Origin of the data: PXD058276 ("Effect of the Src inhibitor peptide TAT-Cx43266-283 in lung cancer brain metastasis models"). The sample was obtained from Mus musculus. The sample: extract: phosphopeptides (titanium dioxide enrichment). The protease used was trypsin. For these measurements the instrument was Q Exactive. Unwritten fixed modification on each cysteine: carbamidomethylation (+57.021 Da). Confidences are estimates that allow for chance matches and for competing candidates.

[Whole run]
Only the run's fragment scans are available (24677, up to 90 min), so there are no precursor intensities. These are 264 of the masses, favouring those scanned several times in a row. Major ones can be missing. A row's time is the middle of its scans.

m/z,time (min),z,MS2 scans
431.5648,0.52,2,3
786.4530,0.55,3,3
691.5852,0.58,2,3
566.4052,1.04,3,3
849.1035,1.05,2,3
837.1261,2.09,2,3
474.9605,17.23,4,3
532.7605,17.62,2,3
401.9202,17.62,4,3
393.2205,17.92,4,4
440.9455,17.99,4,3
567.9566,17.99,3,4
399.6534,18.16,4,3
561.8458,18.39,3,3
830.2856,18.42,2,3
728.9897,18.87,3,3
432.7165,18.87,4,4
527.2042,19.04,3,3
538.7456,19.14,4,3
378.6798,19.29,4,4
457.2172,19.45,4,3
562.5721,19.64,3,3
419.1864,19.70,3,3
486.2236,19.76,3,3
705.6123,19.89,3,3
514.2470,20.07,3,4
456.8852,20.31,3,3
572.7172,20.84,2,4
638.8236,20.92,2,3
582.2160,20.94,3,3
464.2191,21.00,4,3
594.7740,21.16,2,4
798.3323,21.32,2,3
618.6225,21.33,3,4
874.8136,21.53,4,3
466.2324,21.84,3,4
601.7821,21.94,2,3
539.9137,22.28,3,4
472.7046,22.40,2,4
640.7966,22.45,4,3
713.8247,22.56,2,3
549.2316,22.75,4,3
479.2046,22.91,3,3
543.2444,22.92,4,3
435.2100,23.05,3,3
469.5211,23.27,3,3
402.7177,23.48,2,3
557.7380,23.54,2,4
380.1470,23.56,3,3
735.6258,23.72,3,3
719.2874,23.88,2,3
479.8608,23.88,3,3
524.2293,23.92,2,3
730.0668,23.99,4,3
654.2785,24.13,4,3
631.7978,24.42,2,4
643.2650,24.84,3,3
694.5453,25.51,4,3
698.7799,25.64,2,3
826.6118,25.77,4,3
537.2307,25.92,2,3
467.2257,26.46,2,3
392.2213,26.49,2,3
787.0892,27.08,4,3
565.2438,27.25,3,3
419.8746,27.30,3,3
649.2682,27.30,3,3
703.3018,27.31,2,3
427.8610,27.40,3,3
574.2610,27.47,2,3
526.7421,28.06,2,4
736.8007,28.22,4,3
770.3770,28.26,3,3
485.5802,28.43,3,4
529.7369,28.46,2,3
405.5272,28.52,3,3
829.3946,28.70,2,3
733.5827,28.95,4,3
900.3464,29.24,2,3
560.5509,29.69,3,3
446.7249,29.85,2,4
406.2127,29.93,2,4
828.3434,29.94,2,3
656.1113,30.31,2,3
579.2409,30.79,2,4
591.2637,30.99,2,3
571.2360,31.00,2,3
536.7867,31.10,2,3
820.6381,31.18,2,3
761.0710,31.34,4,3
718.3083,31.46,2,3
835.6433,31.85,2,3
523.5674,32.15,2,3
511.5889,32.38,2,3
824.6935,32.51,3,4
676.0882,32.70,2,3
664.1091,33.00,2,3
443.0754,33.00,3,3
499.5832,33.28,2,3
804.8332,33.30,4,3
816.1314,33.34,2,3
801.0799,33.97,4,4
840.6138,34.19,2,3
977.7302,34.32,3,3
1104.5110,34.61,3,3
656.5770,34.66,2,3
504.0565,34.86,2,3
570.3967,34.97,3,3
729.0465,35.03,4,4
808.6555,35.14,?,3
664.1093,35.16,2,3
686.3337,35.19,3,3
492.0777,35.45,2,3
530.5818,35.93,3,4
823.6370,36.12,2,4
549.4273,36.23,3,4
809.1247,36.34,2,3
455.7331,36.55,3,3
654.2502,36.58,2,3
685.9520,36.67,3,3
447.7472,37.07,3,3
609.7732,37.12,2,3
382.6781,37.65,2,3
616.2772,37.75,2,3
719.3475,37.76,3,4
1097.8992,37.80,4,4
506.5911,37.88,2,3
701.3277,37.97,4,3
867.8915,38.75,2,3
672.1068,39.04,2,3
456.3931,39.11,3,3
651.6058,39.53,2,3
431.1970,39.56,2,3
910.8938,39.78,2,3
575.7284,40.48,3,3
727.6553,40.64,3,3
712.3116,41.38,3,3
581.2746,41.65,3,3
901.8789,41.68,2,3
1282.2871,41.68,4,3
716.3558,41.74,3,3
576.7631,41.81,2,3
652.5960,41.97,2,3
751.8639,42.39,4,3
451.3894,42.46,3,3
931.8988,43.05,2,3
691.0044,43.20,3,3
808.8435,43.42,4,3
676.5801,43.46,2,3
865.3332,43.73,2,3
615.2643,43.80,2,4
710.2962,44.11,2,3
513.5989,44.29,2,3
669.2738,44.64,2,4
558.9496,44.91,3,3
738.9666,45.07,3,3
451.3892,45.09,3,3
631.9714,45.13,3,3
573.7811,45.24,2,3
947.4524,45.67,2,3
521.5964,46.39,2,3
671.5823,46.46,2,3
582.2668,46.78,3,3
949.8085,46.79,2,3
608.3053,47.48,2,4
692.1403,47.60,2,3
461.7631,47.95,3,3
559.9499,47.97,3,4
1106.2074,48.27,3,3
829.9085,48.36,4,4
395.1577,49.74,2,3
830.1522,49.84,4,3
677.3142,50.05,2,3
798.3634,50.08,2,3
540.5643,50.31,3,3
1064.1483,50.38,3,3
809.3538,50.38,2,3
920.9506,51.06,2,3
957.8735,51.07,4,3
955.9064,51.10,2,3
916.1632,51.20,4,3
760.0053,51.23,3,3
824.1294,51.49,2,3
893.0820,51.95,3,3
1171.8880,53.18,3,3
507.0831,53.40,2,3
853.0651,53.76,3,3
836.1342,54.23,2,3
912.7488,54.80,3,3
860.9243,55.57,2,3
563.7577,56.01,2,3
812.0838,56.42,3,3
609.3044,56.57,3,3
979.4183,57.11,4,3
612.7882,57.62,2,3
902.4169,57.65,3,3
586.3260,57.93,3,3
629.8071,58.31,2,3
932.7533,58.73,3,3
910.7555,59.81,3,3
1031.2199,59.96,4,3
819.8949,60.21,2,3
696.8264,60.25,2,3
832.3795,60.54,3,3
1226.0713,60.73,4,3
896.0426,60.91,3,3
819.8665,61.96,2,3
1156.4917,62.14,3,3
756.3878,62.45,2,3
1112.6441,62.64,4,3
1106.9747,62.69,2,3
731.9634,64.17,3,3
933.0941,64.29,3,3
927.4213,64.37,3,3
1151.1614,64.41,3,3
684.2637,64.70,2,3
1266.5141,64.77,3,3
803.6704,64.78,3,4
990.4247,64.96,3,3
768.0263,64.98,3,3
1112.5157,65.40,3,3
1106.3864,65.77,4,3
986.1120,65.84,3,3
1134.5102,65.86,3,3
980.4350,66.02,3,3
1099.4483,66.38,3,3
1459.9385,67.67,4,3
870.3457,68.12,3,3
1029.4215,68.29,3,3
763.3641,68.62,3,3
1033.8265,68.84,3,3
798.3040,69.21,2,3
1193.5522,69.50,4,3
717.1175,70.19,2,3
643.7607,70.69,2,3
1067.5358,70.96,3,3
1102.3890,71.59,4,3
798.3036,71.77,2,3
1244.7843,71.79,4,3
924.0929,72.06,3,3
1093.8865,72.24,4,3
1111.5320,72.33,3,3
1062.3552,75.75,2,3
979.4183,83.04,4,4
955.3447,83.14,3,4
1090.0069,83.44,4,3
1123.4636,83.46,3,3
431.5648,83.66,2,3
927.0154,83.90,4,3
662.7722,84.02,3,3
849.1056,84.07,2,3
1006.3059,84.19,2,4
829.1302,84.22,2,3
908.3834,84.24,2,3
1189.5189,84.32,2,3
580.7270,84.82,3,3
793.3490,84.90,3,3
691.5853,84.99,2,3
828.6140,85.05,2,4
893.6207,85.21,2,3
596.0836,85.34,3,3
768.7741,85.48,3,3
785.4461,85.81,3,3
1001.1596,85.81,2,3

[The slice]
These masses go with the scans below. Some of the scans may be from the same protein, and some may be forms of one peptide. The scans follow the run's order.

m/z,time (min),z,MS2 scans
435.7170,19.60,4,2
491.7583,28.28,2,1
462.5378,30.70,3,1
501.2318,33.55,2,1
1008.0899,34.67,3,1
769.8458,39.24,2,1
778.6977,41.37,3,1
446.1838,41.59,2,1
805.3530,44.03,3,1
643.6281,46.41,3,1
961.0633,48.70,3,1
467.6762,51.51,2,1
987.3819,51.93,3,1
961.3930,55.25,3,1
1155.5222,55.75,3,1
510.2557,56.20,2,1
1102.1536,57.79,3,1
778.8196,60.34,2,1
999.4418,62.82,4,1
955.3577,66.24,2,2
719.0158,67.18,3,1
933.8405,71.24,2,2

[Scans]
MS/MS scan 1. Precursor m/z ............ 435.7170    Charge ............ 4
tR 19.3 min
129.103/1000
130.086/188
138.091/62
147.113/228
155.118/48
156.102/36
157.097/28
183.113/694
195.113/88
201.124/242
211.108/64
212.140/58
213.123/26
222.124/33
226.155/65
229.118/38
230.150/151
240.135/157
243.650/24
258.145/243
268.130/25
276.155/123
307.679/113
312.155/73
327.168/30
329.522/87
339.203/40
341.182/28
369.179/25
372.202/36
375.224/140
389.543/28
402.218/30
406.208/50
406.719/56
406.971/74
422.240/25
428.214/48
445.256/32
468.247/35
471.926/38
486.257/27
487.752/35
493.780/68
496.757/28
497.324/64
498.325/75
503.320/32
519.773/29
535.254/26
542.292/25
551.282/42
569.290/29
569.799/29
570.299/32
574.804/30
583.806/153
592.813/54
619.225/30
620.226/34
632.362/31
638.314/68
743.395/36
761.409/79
Explained peaks: nothing assigned
Possible sequences: no reliable match

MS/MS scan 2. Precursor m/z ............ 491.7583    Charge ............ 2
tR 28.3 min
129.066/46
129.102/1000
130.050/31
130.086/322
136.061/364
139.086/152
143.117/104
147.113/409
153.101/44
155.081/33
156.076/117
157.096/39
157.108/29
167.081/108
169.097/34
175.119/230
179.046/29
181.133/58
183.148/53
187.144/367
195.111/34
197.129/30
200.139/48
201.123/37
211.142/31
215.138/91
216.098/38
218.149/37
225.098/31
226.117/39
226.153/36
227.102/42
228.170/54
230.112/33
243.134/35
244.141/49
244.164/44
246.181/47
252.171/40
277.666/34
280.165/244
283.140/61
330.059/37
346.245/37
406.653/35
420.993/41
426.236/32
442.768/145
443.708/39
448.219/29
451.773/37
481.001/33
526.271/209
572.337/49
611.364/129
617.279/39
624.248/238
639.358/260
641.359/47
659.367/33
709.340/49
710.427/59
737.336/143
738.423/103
Explained peaks: 147.11 -> y1+; 246.18 -> y2+; 244.14 -> b2+; 624.25 -> b5+; 737.34 -> b6+; 129.10 -> y1-H2O+; 130.09 -> y1-NH3+; 228.17 -> y2-H2O+; 526.27 -> b5-H3PO4+; 639.36 -> b6-H3PO4+; 738.42 -> b7-H3PO4+; 709.34 -> a6+; 442.77 -> precursor-H3PO4++
Possible sequences:
1. RSS(+79.97)VNLVK 90%
2. RS(+79.97)SVNLVK 10%

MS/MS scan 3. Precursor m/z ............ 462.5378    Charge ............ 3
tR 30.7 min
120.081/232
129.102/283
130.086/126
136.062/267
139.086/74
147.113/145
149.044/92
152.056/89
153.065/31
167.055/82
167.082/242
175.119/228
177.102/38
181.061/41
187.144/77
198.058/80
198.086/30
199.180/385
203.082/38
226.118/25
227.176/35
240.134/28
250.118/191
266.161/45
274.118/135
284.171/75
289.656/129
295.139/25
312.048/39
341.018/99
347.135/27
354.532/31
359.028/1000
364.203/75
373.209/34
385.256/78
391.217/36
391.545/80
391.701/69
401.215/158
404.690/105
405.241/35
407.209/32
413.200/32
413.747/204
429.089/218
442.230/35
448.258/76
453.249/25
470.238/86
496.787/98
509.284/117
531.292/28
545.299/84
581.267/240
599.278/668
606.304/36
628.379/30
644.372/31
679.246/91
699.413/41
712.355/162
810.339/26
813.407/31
Explained peaks: nothing assigned
Possible sequences: no peptide assigned

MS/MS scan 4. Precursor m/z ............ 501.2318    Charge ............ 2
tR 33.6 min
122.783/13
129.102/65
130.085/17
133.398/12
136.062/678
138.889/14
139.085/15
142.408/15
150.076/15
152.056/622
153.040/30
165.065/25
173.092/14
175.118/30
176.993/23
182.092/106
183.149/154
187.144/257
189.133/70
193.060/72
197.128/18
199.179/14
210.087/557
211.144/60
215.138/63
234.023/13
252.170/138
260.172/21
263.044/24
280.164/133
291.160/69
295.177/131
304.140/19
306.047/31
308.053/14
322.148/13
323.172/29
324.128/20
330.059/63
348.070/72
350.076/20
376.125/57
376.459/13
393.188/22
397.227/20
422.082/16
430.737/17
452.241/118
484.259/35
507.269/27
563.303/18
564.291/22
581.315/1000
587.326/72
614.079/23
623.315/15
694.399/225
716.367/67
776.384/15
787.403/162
Explained peaks: nothing assigned
Possible sequences: unassigned

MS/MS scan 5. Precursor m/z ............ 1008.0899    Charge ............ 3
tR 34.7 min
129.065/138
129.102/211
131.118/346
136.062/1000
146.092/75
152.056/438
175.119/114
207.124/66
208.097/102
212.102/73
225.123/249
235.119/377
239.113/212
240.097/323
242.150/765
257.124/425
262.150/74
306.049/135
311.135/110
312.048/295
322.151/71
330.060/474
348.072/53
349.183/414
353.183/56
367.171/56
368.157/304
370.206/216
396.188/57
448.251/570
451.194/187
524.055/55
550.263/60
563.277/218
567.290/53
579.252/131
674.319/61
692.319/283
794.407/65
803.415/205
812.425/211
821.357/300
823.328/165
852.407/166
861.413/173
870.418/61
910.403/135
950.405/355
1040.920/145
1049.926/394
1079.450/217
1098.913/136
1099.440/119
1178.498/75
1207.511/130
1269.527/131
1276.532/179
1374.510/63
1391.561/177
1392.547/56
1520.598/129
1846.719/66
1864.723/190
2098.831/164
Explained peaks: 175.12 -> y1+; 262.15 -> y2+; 349.18 -> y3+; 448.25 -> y4+; 563.28 -> y5+; 692.32 -> y6+; 821.36 -> y7+; 950.41 -> y8+; 1079.45 -> y9+; 1207.51 -> y10+; 1374.51 -> y11+; 1098.91 -> y18++; 242.15 -> b2+; 370.21 -> b3+; 1276.53 -> y11-H3PO4+; 1391.56 -> y12-H3PO4+; 1520.60 -> y13-H3PO4+; 1864.72 -> y16-H3PO4+; 2098.83 -> y18-H3PO4+; 1049.93 -> y18-H3PO4++; 1178.50 -> y21-H3PO4++; 225.12 -> b2-NH3+; 353.18 -> b3-NH3+; 129.07 -> int AG; 207.12 -> int PH-CO; 235.12 -> int PH; 257.12 -> int QQ; 322.15 -> int PHS; 579.25 -> int PHSQE
Possible sequences:
1. IQQQAGTVPHSQEEDS(+79.97)QEEEEDVSSR 99%

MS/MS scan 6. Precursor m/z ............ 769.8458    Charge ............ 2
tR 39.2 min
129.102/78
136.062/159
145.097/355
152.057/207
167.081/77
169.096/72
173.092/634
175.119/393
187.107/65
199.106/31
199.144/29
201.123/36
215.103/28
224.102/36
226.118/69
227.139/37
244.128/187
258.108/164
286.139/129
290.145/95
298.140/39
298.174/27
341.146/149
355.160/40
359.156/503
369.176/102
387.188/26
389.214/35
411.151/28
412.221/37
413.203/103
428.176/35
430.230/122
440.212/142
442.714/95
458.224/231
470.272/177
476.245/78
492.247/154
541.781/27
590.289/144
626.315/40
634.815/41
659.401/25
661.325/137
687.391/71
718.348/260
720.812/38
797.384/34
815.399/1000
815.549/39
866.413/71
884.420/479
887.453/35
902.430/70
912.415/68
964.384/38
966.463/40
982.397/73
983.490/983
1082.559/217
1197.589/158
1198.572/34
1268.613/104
Explained peaks: 175.12 -> y1+; 290.15 -> y2+; 389.21 -> y3+; 476.25 -> y4+; 590.29 -> y5+; 661.33 -> y6+; 718.35 -> y7+; 815.40 -> y8+; 982.40 -> y9+; 173.09 -> b2+; 244.13 -> b3+; 359.16 -> b4+; 458.22 -> b5+; 797.38 -> y8-H2O+; 884.42 -> y9-H3PO4+; 964.38 -> y9-H2O+; 442.71 -> y9-H3PO4++; 983.49 -> y10-H3PO4+; 492.25 -> y10-H3PO4++; 1082.56 -> y11-H3PO4+; 541.78 -> y11-H3PO4++; 1197.59 -> y12-H3PO4+; 1268.61 -> y13-H3PO4+; 634.82 -> y13-H3PO4++; 226.12 -> b3-H2O+; 341.15 -> b4-H2O+; 440.21 -> b5-H2O+; 626.32 -> b7-H3PO4+; 145.10 -> a2+; 430.23 -> a5+; 169.10 -> int SV-H2O; 187.11 -> int SV; 199.14 -> int VV; 215.10 -> int DV; 258.11 -> int AAD; 286.14 -> int ADV
Possible sequences:
1. TAADVVS(+79.97)PGANSVDR 99%

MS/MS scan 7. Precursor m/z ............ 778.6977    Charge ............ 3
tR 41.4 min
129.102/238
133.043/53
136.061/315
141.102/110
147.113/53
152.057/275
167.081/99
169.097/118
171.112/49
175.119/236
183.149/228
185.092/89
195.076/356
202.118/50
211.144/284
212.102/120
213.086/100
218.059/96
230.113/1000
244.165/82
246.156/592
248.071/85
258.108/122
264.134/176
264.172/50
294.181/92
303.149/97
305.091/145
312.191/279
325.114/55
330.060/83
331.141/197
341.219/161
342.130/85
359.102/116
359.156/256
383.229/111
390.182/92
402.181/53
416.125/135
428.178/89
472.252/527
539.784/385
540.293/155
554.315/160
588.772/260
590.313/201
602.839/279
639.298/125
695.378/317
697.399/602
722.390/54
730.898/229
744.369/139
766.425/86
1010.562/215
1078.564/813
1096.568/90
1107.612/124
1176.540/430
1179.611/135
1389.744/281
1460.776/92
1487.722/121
Explained peaks: 175.12 -> y1+; 246.16 -> y2+; 472.25 -> y4+; 697.40 -> y6+; 1176.54 -> y10+; 588.77 -> y10++; 639.30 -> y11++; 1487.72 -> y13+; 744.37 -> y13++; 230.11 -> b2+; 359.16 -> b3+; 766.43 -> y7-H3PO4+; 1078.56 -> y10-H3PO4+; 539.78 -> y10-H3PO4++; 1179.61 -> y11-H3PO4+; 590.31 -> y11-H3PO4++; 1389.74 -> y13-H3PO4+; 695.38 -> y13-H3PO4++; 1460.78 -> y14-H3PO4+; 730.90 -> y14-H3PO4++; 212.10 -> b2-H2O+; 213.09 -> b2-NH3+; 342.13 -> b3-NH3+; 428.18 -> b4-H2O+; 202.12 -> a2+; 141.10 -> int AP-CO; 167.08 -> int PS-H2O; 169.10 -> int AP; 171.11 -> int GI; 183.15 -> int PL-CO; 185.09 -> int PS; 211.14 -> int PL; 218.06 -> int CG; 248.07 -> int SC; 258.11 -> int QE; 294.18 -> int PLT-H2O; 305.09 -> int SCG; 312.19 -> int PLT; 331.14 -> int CGI; 383.23 -> int APLT; 402.18 -> int CGIA; 133.04 -> immonium C(cam)
Possible sequences:
1. TQESCGIAPLTPSQS(+79.97)PKPEAR 98%

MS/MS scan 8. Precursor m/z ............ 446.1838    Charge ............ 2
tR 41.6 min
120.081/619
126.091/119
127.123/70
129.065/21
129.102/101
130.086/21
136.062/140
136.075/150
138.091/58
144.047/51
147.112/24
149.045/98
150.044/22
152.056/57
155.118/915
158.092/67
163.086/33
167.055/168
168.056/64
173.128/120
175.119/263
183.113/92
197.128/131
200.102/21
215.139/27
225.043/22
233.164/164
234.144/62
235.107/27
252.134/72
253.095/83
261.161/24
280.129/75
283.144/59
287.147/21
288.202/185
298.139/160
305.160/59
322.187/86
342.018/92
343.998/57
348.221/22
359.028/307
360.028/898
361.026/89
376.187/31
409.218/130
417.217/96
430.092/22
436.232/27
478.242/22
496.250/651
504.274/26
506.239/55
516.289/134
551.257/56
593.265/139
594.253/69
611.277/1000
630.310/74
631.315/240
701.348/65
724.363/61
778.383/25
Explained peaks: 175.12 -> y1+; 322.19 -> y2+; 409.22 -> y3+; 496.25 -> y4+; 611.28 -> y5+; 724.36 -> y6+; 158.09 -> y1-NH3+; 305.16 -> y2-NH3+; 478.24 -> y4-H2O+; 593.27 -> y5-H2O+; 594.25 -> y5-NH3+; 183.11 -> b2-H3PO4+; 298.14 -> b3-H3PO4+; 253.10 -> a2+; 120.08 -> immonium F
Possible sequences:
1. S(+79.97)IDSSFR 99%

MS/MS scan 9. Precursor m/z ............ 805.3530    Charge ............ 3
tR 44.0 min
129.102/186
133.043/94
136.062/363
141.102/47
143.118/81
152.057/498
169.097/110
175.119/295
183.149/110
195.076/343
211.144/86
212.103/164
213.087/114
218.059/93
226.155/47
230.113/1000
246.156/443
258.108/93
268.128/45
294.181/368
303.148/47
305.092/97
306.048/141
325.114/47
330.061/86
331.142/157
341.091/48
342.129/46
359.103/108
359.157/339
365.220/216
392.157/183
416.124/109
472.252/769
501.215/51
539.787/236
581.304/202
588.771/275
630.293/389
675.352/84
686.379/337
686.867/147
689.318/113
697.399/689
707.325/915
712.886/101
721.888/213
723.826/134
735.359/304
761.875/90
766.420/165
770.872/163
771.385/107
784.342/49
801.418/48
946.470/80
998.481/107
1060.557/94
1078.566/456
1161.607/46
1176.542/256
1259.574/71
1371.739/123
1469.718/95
Compared with scan 7, the neutral mass is about 79.97 Da heavier. The peaks in common include scan 7's b2+, b3+, y1+, y2+, y4+, y6+, y10+ and y10++. Shifted by that mass, divided by the ion's charge: that scan's y13++ to 784.34.
Explained peaks: 175.12 -> y1+; 246.16 -> y2+; 472.25 -> y4+; 697.40 -> y6+; 1176.54 -> y10+; 588.77 -> y10++; 784.34 -> y13++; 230.11 -> b2+; 359.16 -> b3+; 766.42 -> y7-H3PO4+; 1078.57 -> y10-H3PO4+; 539.79 -> y10-H3PO4++; 1259.57 -> y11-H3PO4+; 630.29 -> y11-H3PO4++; 1469.72 -> y13-H3PO4+; 735.36 -> y13-H3PO4++; 770.87 -> y14-H3PO4++; 212.10 -> b2-H2O+; 213.09 -> b2-NH3+; 342.13 -> b3-NH3+; 141.10 -> int AP-CO; 169.10 -> int AP; 183.15 -> int PL-CO; 211.14 -> int PL; 218.06 -> int CG; 226.16 -> int PK; 258.11 -> int QE; 305.09 -> int SCG; 331.14 -> int CGI; 392.16 -> int PLT(+79.97); 133.04 -> immonium C(cam)
Possible sequences:
1. TQESCGIAPLT(+79.97)PSQS(+79.97)PKPEAR 98%

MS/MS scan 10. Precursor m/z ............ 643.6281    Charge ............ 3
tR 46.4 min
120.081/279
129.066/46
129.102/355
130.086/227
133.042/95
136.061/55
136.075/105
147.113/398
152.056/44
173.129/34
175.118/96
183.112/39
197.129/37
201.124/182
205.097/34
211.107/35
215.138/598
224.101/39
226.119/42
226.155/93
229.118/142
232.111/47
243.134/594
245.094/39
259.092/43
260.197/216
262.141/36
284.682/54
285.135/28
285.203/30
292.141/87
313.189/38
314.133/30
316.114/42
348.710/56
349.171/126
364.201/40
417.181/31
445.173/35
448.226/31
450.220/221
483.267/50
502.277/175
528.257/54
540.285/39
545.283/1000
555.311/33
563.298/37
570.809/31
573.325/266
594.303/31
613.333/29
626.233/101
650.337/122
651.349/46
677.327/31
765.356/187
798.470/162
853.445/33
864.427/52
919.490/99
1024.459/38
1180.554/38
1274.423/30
Explained peaks: 147.11 -> y1+; 260.20 -> y2+; 573.33 -> y5+; 798.47 -> y7+; 243.13 -> b2+; 129.10 -> y1-H2O+; 130.09 -> y1-NH3+; 555.31 -> y5-H2O+; 215.14 -> a2+; 313.19 -> int KPS; 314.13 -> int PSE; 316.11 -> int EEG; 120.08 -> immonium F; 133.04 -> immonium C(cam)
Possible sequences:
1. IEVEEGFCS(+79.97)PKPSEIK 90%

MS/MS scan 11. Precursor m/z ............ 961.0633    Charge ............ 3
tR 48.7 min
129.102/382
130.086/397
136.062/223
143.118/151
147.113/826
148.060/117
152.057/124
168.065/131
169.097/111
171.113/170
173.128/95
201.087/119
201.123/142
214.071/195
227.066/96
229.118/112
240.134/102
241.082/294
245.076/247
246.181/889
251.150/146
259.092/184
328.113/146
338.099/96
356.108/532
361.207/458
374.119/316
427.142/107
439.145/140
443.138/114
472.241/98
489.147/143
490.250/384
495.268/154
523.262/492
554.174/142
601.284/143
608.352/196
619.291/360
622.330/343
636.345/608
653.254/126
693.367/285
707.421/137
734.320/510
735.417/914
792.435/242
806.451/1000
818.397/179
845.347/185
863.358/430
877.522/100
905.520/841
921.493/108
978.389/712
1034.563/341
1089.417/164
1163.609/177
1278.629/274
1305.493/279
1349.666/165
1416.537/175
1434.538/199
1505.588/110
Explained peaks: nothing assigned
Possible sequences: none found

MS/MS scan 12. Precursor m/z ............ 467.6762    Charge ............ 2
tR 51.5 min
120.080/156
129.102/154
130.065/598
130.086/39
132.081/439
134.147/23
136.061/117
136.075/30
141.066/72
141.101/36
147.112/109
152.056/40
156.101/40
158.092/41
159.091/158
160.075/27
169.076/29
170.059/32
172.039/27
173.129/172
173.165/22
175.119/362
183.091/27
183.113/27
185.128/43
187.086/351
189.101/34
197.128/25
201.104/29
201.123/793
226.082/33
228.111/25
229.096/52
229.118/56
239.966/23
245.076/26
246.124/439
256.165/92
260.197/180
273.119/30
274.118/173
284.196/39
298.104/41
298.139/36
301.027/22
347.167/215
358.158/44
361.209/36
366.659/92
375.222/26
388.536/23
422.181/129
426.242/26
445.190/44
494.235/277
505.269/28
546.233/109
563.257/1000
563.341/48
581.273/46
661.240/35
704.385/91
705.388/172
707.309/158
Explained peaks: 175.12 -> y1+; 347.17 -> y3+; 494.24 -> y4+; 661.24 -> y5+; 274.12 -> b2+; 158.09 -> y1-NH3+; 273.12 -> y2-NH3+; 563.26 -> y5-H3PO4+; 246.12 -> a2+; 120.08 -> immonium F; 159.09 -> immonium W
Possible sequences:
1. SWS(+79.97)FGDR 95%

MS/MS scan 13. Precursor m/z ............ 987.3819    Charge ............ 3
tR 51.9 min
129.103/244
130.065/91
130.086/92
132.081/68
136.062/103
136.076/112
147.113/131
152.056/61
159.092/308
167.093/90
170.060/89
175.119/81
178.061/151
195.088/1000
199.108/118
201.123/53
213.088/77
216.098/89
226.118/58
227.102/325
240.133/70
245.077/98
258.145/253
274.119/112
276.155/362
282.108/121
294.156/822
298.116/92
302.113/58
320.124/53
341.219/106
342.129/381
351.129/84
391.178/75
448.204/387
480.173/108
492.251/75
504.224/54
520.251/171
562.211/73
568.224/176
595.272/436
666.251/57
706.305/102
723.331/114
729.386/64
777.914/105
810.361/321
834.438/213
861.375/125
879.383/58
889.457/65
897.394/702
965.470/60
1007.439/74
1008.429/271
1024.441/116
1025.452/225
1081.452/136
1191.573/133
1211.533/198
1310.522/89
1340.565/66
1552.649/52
Explained peaks: 147.11 -> y1+; 276.16 -> y2+; 391.18 -> y3+; 448.20 -> y4+; 595.27 -> y5+; 723.33 -> y6+; 810.36 -> y7+; 897.39 -> y8+; 1025.45 -> y9+; 1211.53 -> y10+; 1340.57 -> y11+; 1552.65 -> y13+; 195.09 -> b2+; 294.16 -> b3+; 520.25 -> b5+; 861.38 -> b8+; 1024.44 -> b9+; 1081.45 -> b10+; 129.10 -> y1-H2O+; 130.09 -> y1-NH3+; 258.15 -> y2-H2O+; 706.31 -> y6-NH3+; 879.38 -> y8-H2O+; 1007.44 -> y9-H2O+; 1008.43 -> y9-NH3+; 504.22 -> y9-H2O++; 167.09 -> a2+; 199.11 -> int PE-CO; 213.09 -> int PD; 216.10 -> int QS; 227.10 -> int PE; 245.08 -> int ED; 320.12 -> int FGD; 342.13 -> int PED; 562.21 -> int PEDYG; 568.22 -> int PEPED; 136.08 -> immonium Y; 159.09 -> immonium W
Possible sequences:
1. GHVPEPEDYGCS(+79.97)PDEWQSSQFGDEK 99%

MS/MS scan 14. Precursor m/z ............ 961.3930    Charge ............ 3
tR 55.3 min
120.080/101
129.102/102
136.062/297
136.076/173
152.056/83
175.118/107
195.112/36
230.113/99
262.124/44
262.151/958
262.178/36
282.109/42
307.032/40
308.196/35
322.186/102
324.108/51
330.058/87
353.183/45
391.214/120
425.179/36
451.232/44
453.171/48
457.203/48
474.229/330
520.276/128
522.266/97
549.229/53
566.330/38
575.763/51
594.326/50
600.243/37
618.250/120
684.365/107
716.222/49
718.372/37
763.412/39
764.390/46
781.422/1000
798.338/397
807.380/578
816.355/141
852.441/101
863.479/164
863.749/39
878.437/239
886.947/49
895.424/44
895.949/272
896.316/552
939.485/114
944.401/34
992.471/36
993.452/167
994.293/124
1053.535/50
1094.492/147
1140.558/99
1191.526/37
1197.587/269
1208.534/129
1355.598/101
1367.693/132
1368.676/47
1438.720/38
Explained peaks: 175.12 -> y1+; 262.15 -> y2+; 474.23 -> y4+; 684.37 -> y6+; 781.42 -> y7+; 391.21 -> y7++; 852.44 -> y8+; 939.49 -> y9+; 1053.54 -> y10+; 1140.56 -> y11+; 1197.59 -> y12+; 1367.69 -> y14+; 1438.72 -> y15+; 895.95 -> y19++; 324.11 -> b2+; 457.20 -> y4-NH3+; 763.41 -> y7-H2O+; 764.39 -> y7-NH3+; 886.95 -> y19-H2O++; 549.23 -> b4-H3PO4+; 716.22 -> b5-H3PO4+; 994.29 -> b7-H3PO4+; 195.11 -> int PP; 230.11 -> int SAA; 308.20 -> int PPI; 353.18 -> int PPSA; 520.28 -> int PPIPD
Possible sequences:
1. S(+79.97)RS(+79.97)RS(+79.97)PT(+79.97)PPSAAGLGSNSAPPIPDSR 60%
2. S(+79.97)RS(+79.97)RS(+79.97)PTPPS(+79.97)AAGLGSNSAPPIPDSR 5%

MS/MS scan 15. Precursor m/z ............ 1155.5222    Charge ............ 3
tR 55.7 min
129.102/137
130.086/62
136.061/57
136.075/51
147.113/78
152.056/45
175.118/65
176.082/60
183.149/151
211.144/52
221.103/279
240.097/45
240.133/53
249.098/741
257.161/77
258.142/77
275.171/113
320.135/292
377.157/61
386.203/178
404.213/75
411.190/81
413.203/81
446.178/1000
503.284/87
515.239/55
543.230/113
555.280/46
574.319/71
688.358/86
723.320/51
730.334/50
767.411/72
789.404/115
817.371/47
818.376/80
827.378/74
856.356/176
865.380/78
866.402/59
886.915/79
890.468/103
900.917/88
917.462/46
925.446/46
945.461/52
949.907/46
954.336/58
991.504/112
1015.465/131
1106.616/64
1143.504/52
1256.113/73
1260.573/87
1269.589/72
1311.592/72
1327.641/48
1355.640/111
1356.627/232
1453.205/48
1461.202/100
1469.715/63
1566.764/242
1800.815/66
Explained peaks: 147.11 -> y1+; 275.17 -> y2+; 404.21 -> y3+; 503.28 -> y4+; 574.32 -> y5+; 688.36 -> y6+; 789.40 -> y7+; 991.50 -> y9+; 1269.59 -> y11+; 1356.63 -> y12+; 1469.72 -> y13+; 1566.76 -> y14+; 1256.11 -> y23++; 1461.20 -> y27++; 249.10 -> b2+; 320.14 -> b3+; 377.16 -> b4+; 954.34 -> b9+; 949.91 -> b18++; 129.10 -> y1-H2O+; 130.09 -> y1-NH3+; 257.16 -> y2-H2O+; 258.14 -> y2-NH3+; 386.20 -> y3-H2O+; 1355.64 -> y25-NH3++; 152.06 -> b3-NH3++; 446.18 -> b5-H3PO4+; 543.23 -> b6-H3PO4+; 856.36 -> b9-H3PO4+; 1143.50 -> b11-H3PO4+; 1311.59 -> b13-H3PO4+; 827.38 -> b17-H3PO4++; 1800.82 -> b18-H3PO4+; 900.92 -> b18-H3PO4++; 221.10 -> a2+; 183.15 -> int PI-CO; 211.14 -> int PI; 411.19 -> int PPTD; 413.20 -> int PISD; 136.08 -> immonium Y
Possible sequences:
1. (-17.03)-QHAGS(+79.97)PPTDMRPAPTSGFPISDYTTTNAVEQK 99%

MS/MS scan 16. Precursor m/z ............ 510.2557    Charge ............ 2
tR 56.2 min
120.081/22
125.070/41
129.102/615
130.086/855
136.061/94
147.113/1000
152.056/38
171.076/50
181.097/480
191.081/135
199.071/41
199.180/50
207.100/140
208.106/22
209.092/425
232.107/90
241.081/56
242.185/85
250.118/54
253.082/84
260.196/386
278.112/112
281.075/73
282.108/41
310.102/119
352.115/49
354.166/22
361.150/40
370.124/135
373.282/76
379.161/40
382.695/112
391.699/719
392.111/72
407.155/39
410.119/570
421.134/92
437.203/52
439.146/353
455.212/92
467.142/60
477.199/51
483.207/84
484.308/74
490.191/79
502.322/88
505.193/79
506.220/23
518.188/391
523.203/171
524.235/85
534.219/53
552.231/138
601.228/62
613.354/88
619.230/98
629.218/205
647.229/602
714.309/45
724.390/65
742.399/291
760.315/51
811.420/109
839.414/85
Explained peaks: 147.11 -> y1+; 260.20 -> y2+; 373.28 -> y3+; 502.32 -> y4+; 518.19 -> b4+; 647.23 -> b5+; 760.32 -> b6+; 129.10 -> y1-H2O+; 130.09 -> y1-NH3+; 242.19 -> y2-H2O+; 484.31 -> y4-H2O+; 629.22 -> b5-H2O+; 490.19 -> a4+; 361.15 -> int SWS
Possible sequences:
1. (+42.01)-DSWSELLK 95%

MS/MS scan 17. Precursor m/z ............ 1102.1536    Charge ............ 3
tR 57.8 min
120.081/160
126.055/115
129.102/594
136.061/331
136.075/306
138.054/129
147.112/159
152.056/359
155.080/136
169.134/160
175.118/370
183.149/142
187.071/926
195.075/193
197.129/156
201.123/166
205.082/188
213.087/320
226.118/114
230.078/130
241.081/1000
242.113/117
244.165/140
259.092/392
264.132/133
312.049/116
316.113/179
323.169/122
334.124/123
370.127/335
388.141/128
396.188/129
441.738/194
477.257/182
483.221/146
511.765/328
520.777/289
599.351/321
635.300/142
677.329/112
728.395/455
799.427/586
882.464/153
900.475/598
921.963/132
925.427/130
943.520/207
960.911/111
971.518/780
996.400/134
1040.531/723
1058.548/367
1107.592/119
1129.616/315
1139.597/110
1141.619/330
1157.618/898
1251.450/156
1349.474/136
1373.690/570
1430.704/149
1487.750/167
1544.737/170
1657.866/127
Explained peaks: 205.08 -> y2+; 334.12 -> y3+; 599.35 -> b5+; 728.40 -> b6+; 799.43 -> b7+; 900.48 -> b8+; 971.52 -> b9+; 1058.55 -> b10+; 1157.62 -> b11+; 1373.69 -> b13+; 1430.70 -> b14+; 1487.75 -> b15+; 1544.74 -> b16+; 921.96 -> b19++; 187.07 -> y2-H2O+; 316.11 -> y3-H2O+; 1251.45 -> y11-H3PO4+; 882.46 -> b8-H2O+; 441.74 -> b8-H2O++; 477.26 -> b9-H2O++; 1040.53 -> b10-H2O+; 520.78 -> b10-H2O++; 1139.60 -> b11-H2O+; 943.52 -> a9+; 1129.62 -> a11+; 201.12 -> int TV; 241.08 -> int EE-H2O; 259.09 -> int EE
Possible sequences:
1. RLTVEEATASVSEGGGLQGITMKDS(+79.97)DEEEEG 70%
2. RLTVEEATASVSEGGGLQGIT(+79.97)MKDSDEEEEG 30%

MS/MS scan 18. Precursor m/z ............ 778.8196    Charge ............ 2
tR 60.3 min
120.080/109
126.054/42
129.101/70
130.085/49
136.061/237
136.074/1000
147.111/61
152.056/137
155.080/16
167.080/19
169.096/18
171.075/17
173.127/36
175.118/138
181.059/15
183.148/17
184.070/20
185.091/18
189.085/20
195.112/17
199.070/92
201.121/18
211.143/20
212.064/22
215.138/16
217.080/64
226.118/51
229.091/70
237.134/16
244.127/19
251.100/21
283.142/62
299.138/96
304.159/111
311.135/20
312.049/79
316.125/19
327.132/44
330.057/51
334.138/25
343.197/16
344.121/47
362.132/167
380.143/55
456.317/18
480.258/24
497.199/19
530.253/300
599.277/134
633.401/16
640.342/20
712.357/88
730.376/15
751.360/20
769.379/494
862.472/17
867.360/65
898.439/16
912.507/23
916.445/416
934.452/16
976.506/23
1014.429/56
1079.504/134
Explained peaks: 175.12 -> y1+; 304.16 -> y2+; 530.25 -> y4+; 867.36 -> y7+; 1014.43 -> y8+; 217.08 -> b2+; 380.14 -> b3+; 599.28 -> y5-H3PO4+; 712.36 -> y6-H3PO4+; 769.38 -> y7-H3PO4+; 916.45 -> y8-H3PO4+; 1079.50 -> y9-H3PO4+; 199.07 -> b2-H2O+; 362.13 -> b3-H2O+; 189.09 -> a2+; 251.10 -> int SY; 283.14 -> int YF-CO; 299.14 -> int YY-CO; 311.14 -> int YF; 327.13 -> int YY; 120.08 -> immonium F; 136.07 -> immonium Y
Possible sequences:
1. ESYYFGLS(+79.97)PEER 99%

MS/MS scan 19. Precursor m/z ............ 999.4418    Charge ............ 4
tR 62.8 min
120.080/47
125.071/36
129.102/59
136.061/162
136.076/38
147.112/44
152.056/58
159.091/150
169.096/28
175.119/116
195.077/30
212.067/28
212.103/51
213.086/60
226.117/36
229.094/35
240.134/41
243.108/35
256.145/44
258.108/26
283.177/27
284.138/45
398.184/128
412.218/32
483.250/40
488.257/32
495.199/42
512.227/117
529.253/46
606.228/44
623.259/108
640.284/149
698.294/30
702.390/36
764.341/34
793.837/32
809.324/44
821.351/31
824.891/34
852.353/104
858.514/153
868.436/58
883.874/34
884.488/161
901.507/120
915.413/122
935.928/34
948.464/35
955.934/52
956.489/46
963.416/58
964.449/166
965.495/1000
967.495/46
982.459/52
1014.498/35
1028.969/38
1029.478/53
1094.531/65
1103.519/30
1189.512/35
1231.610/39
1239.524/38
Explained peaks: 175.12 -> y1+; 488.26 -> y5+; 868.44 -> y8+; 965.50 -> y9+; 483.25 -> y9++; 1094.53 -> y10+; 1231.61 -> y11+; 935.93 -> y16++; 964.45 -> y17++; 1028.97 -> y18++; 698.29 -> b6+; 948.46 -> y9-NH3+; 955.93 -> y17-NH3++; 809.32 -> b7-NH3+; 169.10 -> int AP; 212.10 -> int PN; 213.09 -> int PD; 226.12 -> int QP; 229.09 -> int NN; 243.11 -> int NQ; 256.15 -> int PW-CO; 284.14 -> int PW; 398.18 -> int PWN; 512.23 -> int PWNN; 640.28 -> int PWNNQ; 120.08 -> immonium F; 159.09 -> immonium W; 1029.48 -> y18++ iso1
Possible sequences:
1. DAPWNNQPDPNWNNQFEGPWNNQHEPPPWGGAQR 90%

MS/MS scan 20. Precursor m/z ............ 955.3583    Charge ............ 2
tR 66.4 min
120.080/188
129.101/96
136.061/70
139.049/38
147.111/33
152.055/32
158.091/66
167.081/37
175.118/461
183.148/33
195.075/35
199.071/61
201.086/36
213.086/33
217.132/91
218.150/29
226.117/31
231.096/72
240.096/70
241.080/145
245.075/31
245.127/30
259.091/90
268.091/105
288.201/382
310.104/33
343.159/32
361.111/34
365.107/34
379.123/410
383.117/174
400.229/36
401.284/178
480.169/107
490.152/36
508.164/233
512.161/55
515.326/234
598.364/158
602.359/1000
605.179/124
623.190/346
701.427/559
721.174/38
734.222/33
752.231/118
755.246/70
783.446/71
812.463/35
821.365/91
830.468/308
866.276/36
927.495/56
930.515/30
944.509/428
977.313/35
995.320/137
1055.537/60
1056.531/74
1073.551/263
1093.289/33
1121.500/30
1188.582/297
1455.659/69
Explained peaks: 175.12 -> y1+; 288.20 -> y2+; 401.28 -> y3+; 515.33 -> y4+; 602.36 -> y5+; 701.43 -> y6+; 830.47 -> y7+; 944.51 -> y8+; 1073.55 -> y9+; 1188.58 -> y10+; 259.09 -> b2+; 158.09 -> y1-NH3+; 812.46 -> y7-H2O+; 1055.54 -> y9-H2O+; 1056.53 -> y9-NH3+; 241.08 -> b2-H2O+; 231.10 -> a2+; 245.08 -> int ED; 343.16 -> int NEV
Possible sequences:
1. EES(+79.97)S(+79.97)EDENEVSNILR 99%

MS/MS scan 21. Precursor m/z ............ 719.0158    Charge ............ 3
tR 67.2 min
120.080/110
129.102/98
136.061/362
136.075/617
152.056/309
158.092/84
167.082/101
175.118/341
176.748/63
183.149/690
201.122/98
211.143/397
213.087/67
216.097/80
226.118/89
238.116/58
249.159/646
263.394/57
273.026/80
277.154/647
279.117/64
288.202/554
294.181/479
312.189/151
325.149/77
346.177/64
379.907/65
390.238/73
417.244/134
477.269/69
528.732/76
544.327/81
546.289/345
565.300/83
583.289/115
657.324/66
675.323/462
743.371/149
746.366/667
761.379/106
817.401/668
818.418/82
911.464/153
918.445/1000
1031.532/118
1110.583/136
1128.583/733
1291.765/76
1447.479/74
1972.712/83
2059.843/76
Explained peaks: 175.12 -> y1+; 288.20 -> y2+; 417.24 -> y3+; 546.29 -> y4+; 675.32 -> y5+; 746.37 -> y6+; 817.40 -> y7+; 918.45 -> y8+; 1031.53 -> y9+; 1128.58 -> y10+; 277.15 -> b2+; 390.24 -> b3+; 477.27 -> b4+; 158.09 -> y1-NH3+; 657.32 -> y5-H2O+; 1110.58 -> y10-H2O+; 761.38 -> b7-H3PO4+; 249.16 -> a2+; 183.15 -> int PL-CO; 201.12 -> int LS; 211.14 -> int PL; 216.10 -> int SQ; 294.18 -> int PLT-H2O; 312.19 -> int PLT; 136.08 -> immonium Y
Possible sequences:
1. YLLSQSS(+79.97)PAPLTAAEEELR 70%
2. YLLSQS(+79.97)SPAPLTAAEEELR 25%

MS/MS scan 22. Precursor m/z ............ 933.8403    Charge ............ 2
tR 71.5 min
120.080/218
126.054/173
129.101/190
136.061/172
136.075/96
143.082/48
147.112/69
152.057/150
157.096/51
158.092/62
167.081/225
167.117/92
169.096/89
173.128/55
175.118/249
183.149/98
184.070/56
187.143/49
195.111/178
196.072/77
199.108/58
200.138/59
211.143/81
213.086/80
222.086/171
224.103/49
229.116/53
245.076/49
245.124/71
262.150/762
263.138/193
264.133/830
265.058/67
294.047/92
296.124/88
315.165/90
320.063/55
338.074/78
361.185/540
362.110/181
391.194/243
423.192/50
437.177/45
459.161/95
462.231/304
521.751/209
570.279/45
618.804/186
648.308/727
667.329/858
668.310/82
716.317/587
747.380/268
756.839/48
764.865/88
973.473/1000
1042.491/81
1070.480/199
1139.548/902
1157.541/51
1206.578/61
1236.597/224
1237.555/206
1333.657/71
Explained peaks: nothing assigned
Possible sequences: none found

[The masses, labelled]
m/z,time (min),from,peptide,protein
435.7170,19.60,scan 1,unassigned,-
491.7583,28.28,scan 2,RSS(+79.97)VNLVK (site uncertain),Hspa12b
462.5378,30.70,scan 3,unassigned,-
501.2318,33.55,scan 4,unassigned,-
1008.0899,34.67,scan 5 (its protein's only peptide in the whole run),IQQQAGTVPHSQEEDS(+79.97)QEEEEDVSSR,Tmem51 (rests on one peptide)
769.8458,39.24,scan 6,TAADVVS(+79.97)PGANSVDR,Otud4
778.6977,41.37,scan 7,TQESCGIAPLTPSQS(+79.97)PKPEAR,Hspa12b
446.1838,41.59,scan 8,S(+79.97)IDSSFR,Hspa12b
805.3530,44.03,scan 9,TQESCGIAPLT(+79.97)PSQS(+79.97)PKPEAR,Hspa12b
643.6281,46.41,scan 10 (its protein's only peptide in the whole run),IEVEEGFCS(+79.97)PKPSEIK,Med13 (rests on one peptide)
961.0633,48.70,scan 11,unassigned,-
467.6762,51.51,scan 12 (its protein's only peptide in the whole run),SWS(+79.97)FGDR,Kcnq2 (rests on one peptide)
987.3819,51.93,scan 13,GHVPEPEDYGCS(+79.97)PDEWQSSQFGDEK,Atp8a1
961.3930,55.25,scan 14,S(+79.97)RS(+79.97)RS(+79.97)PT(+79.97)PPSAAGLGSNSAPPIPDSR (uncertain),"Cherp, if the peptide is right"
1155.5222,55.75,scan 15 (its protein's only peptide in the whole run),(-17.03)-QHAGS(+79.97)PPTDMRPAPTSGFPISDYTTTNAVEQK,Mpdz (rests on one peptide)
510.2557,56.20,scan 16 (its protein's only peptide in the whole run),(+42.01)-DSWSELLK,Zmat4 (rests on one peptide)
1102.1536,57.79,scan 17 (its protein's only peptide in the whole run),RLTVEEATASVSEGGGLQGITMKDS(+79.97)DEEEEG (site uncertain),Cadps2 (rests on one peptide)
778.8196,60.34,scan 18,ESYYFGLS(+79.97)PEER,Otud4
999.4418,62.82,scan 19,DAPWNNQPDPNWNNQFEGPWNNQHEPPPWGGAQR,Cherp
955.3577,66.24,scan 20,EES(+79.97)S(+79.97)EDENEVSNILR,Otud4
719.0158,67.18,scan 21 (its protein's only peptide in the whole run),YLLSQSS(+79.97)PAPLTAAEEELR (site uncertain),Twf1 (rests on one peptide)
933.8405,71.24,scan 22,unassigned,-

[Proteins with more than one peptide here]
- Scans 2, 7, 8 and 9: 3 peptides of Heat shock 70 kDa protein 12B (Hspa12b, Q9CZJ2). These scans cover residues 32-52, 276-282 and 432-439 of its 685 residues.
- Scans 6, 18 and 20: 3 peptides of OTU domain-containing protein 4 (Otud4, B2RRE7). These scans cover residues 435-446, 994-1008 and 1014-1028 of its 1107 residues.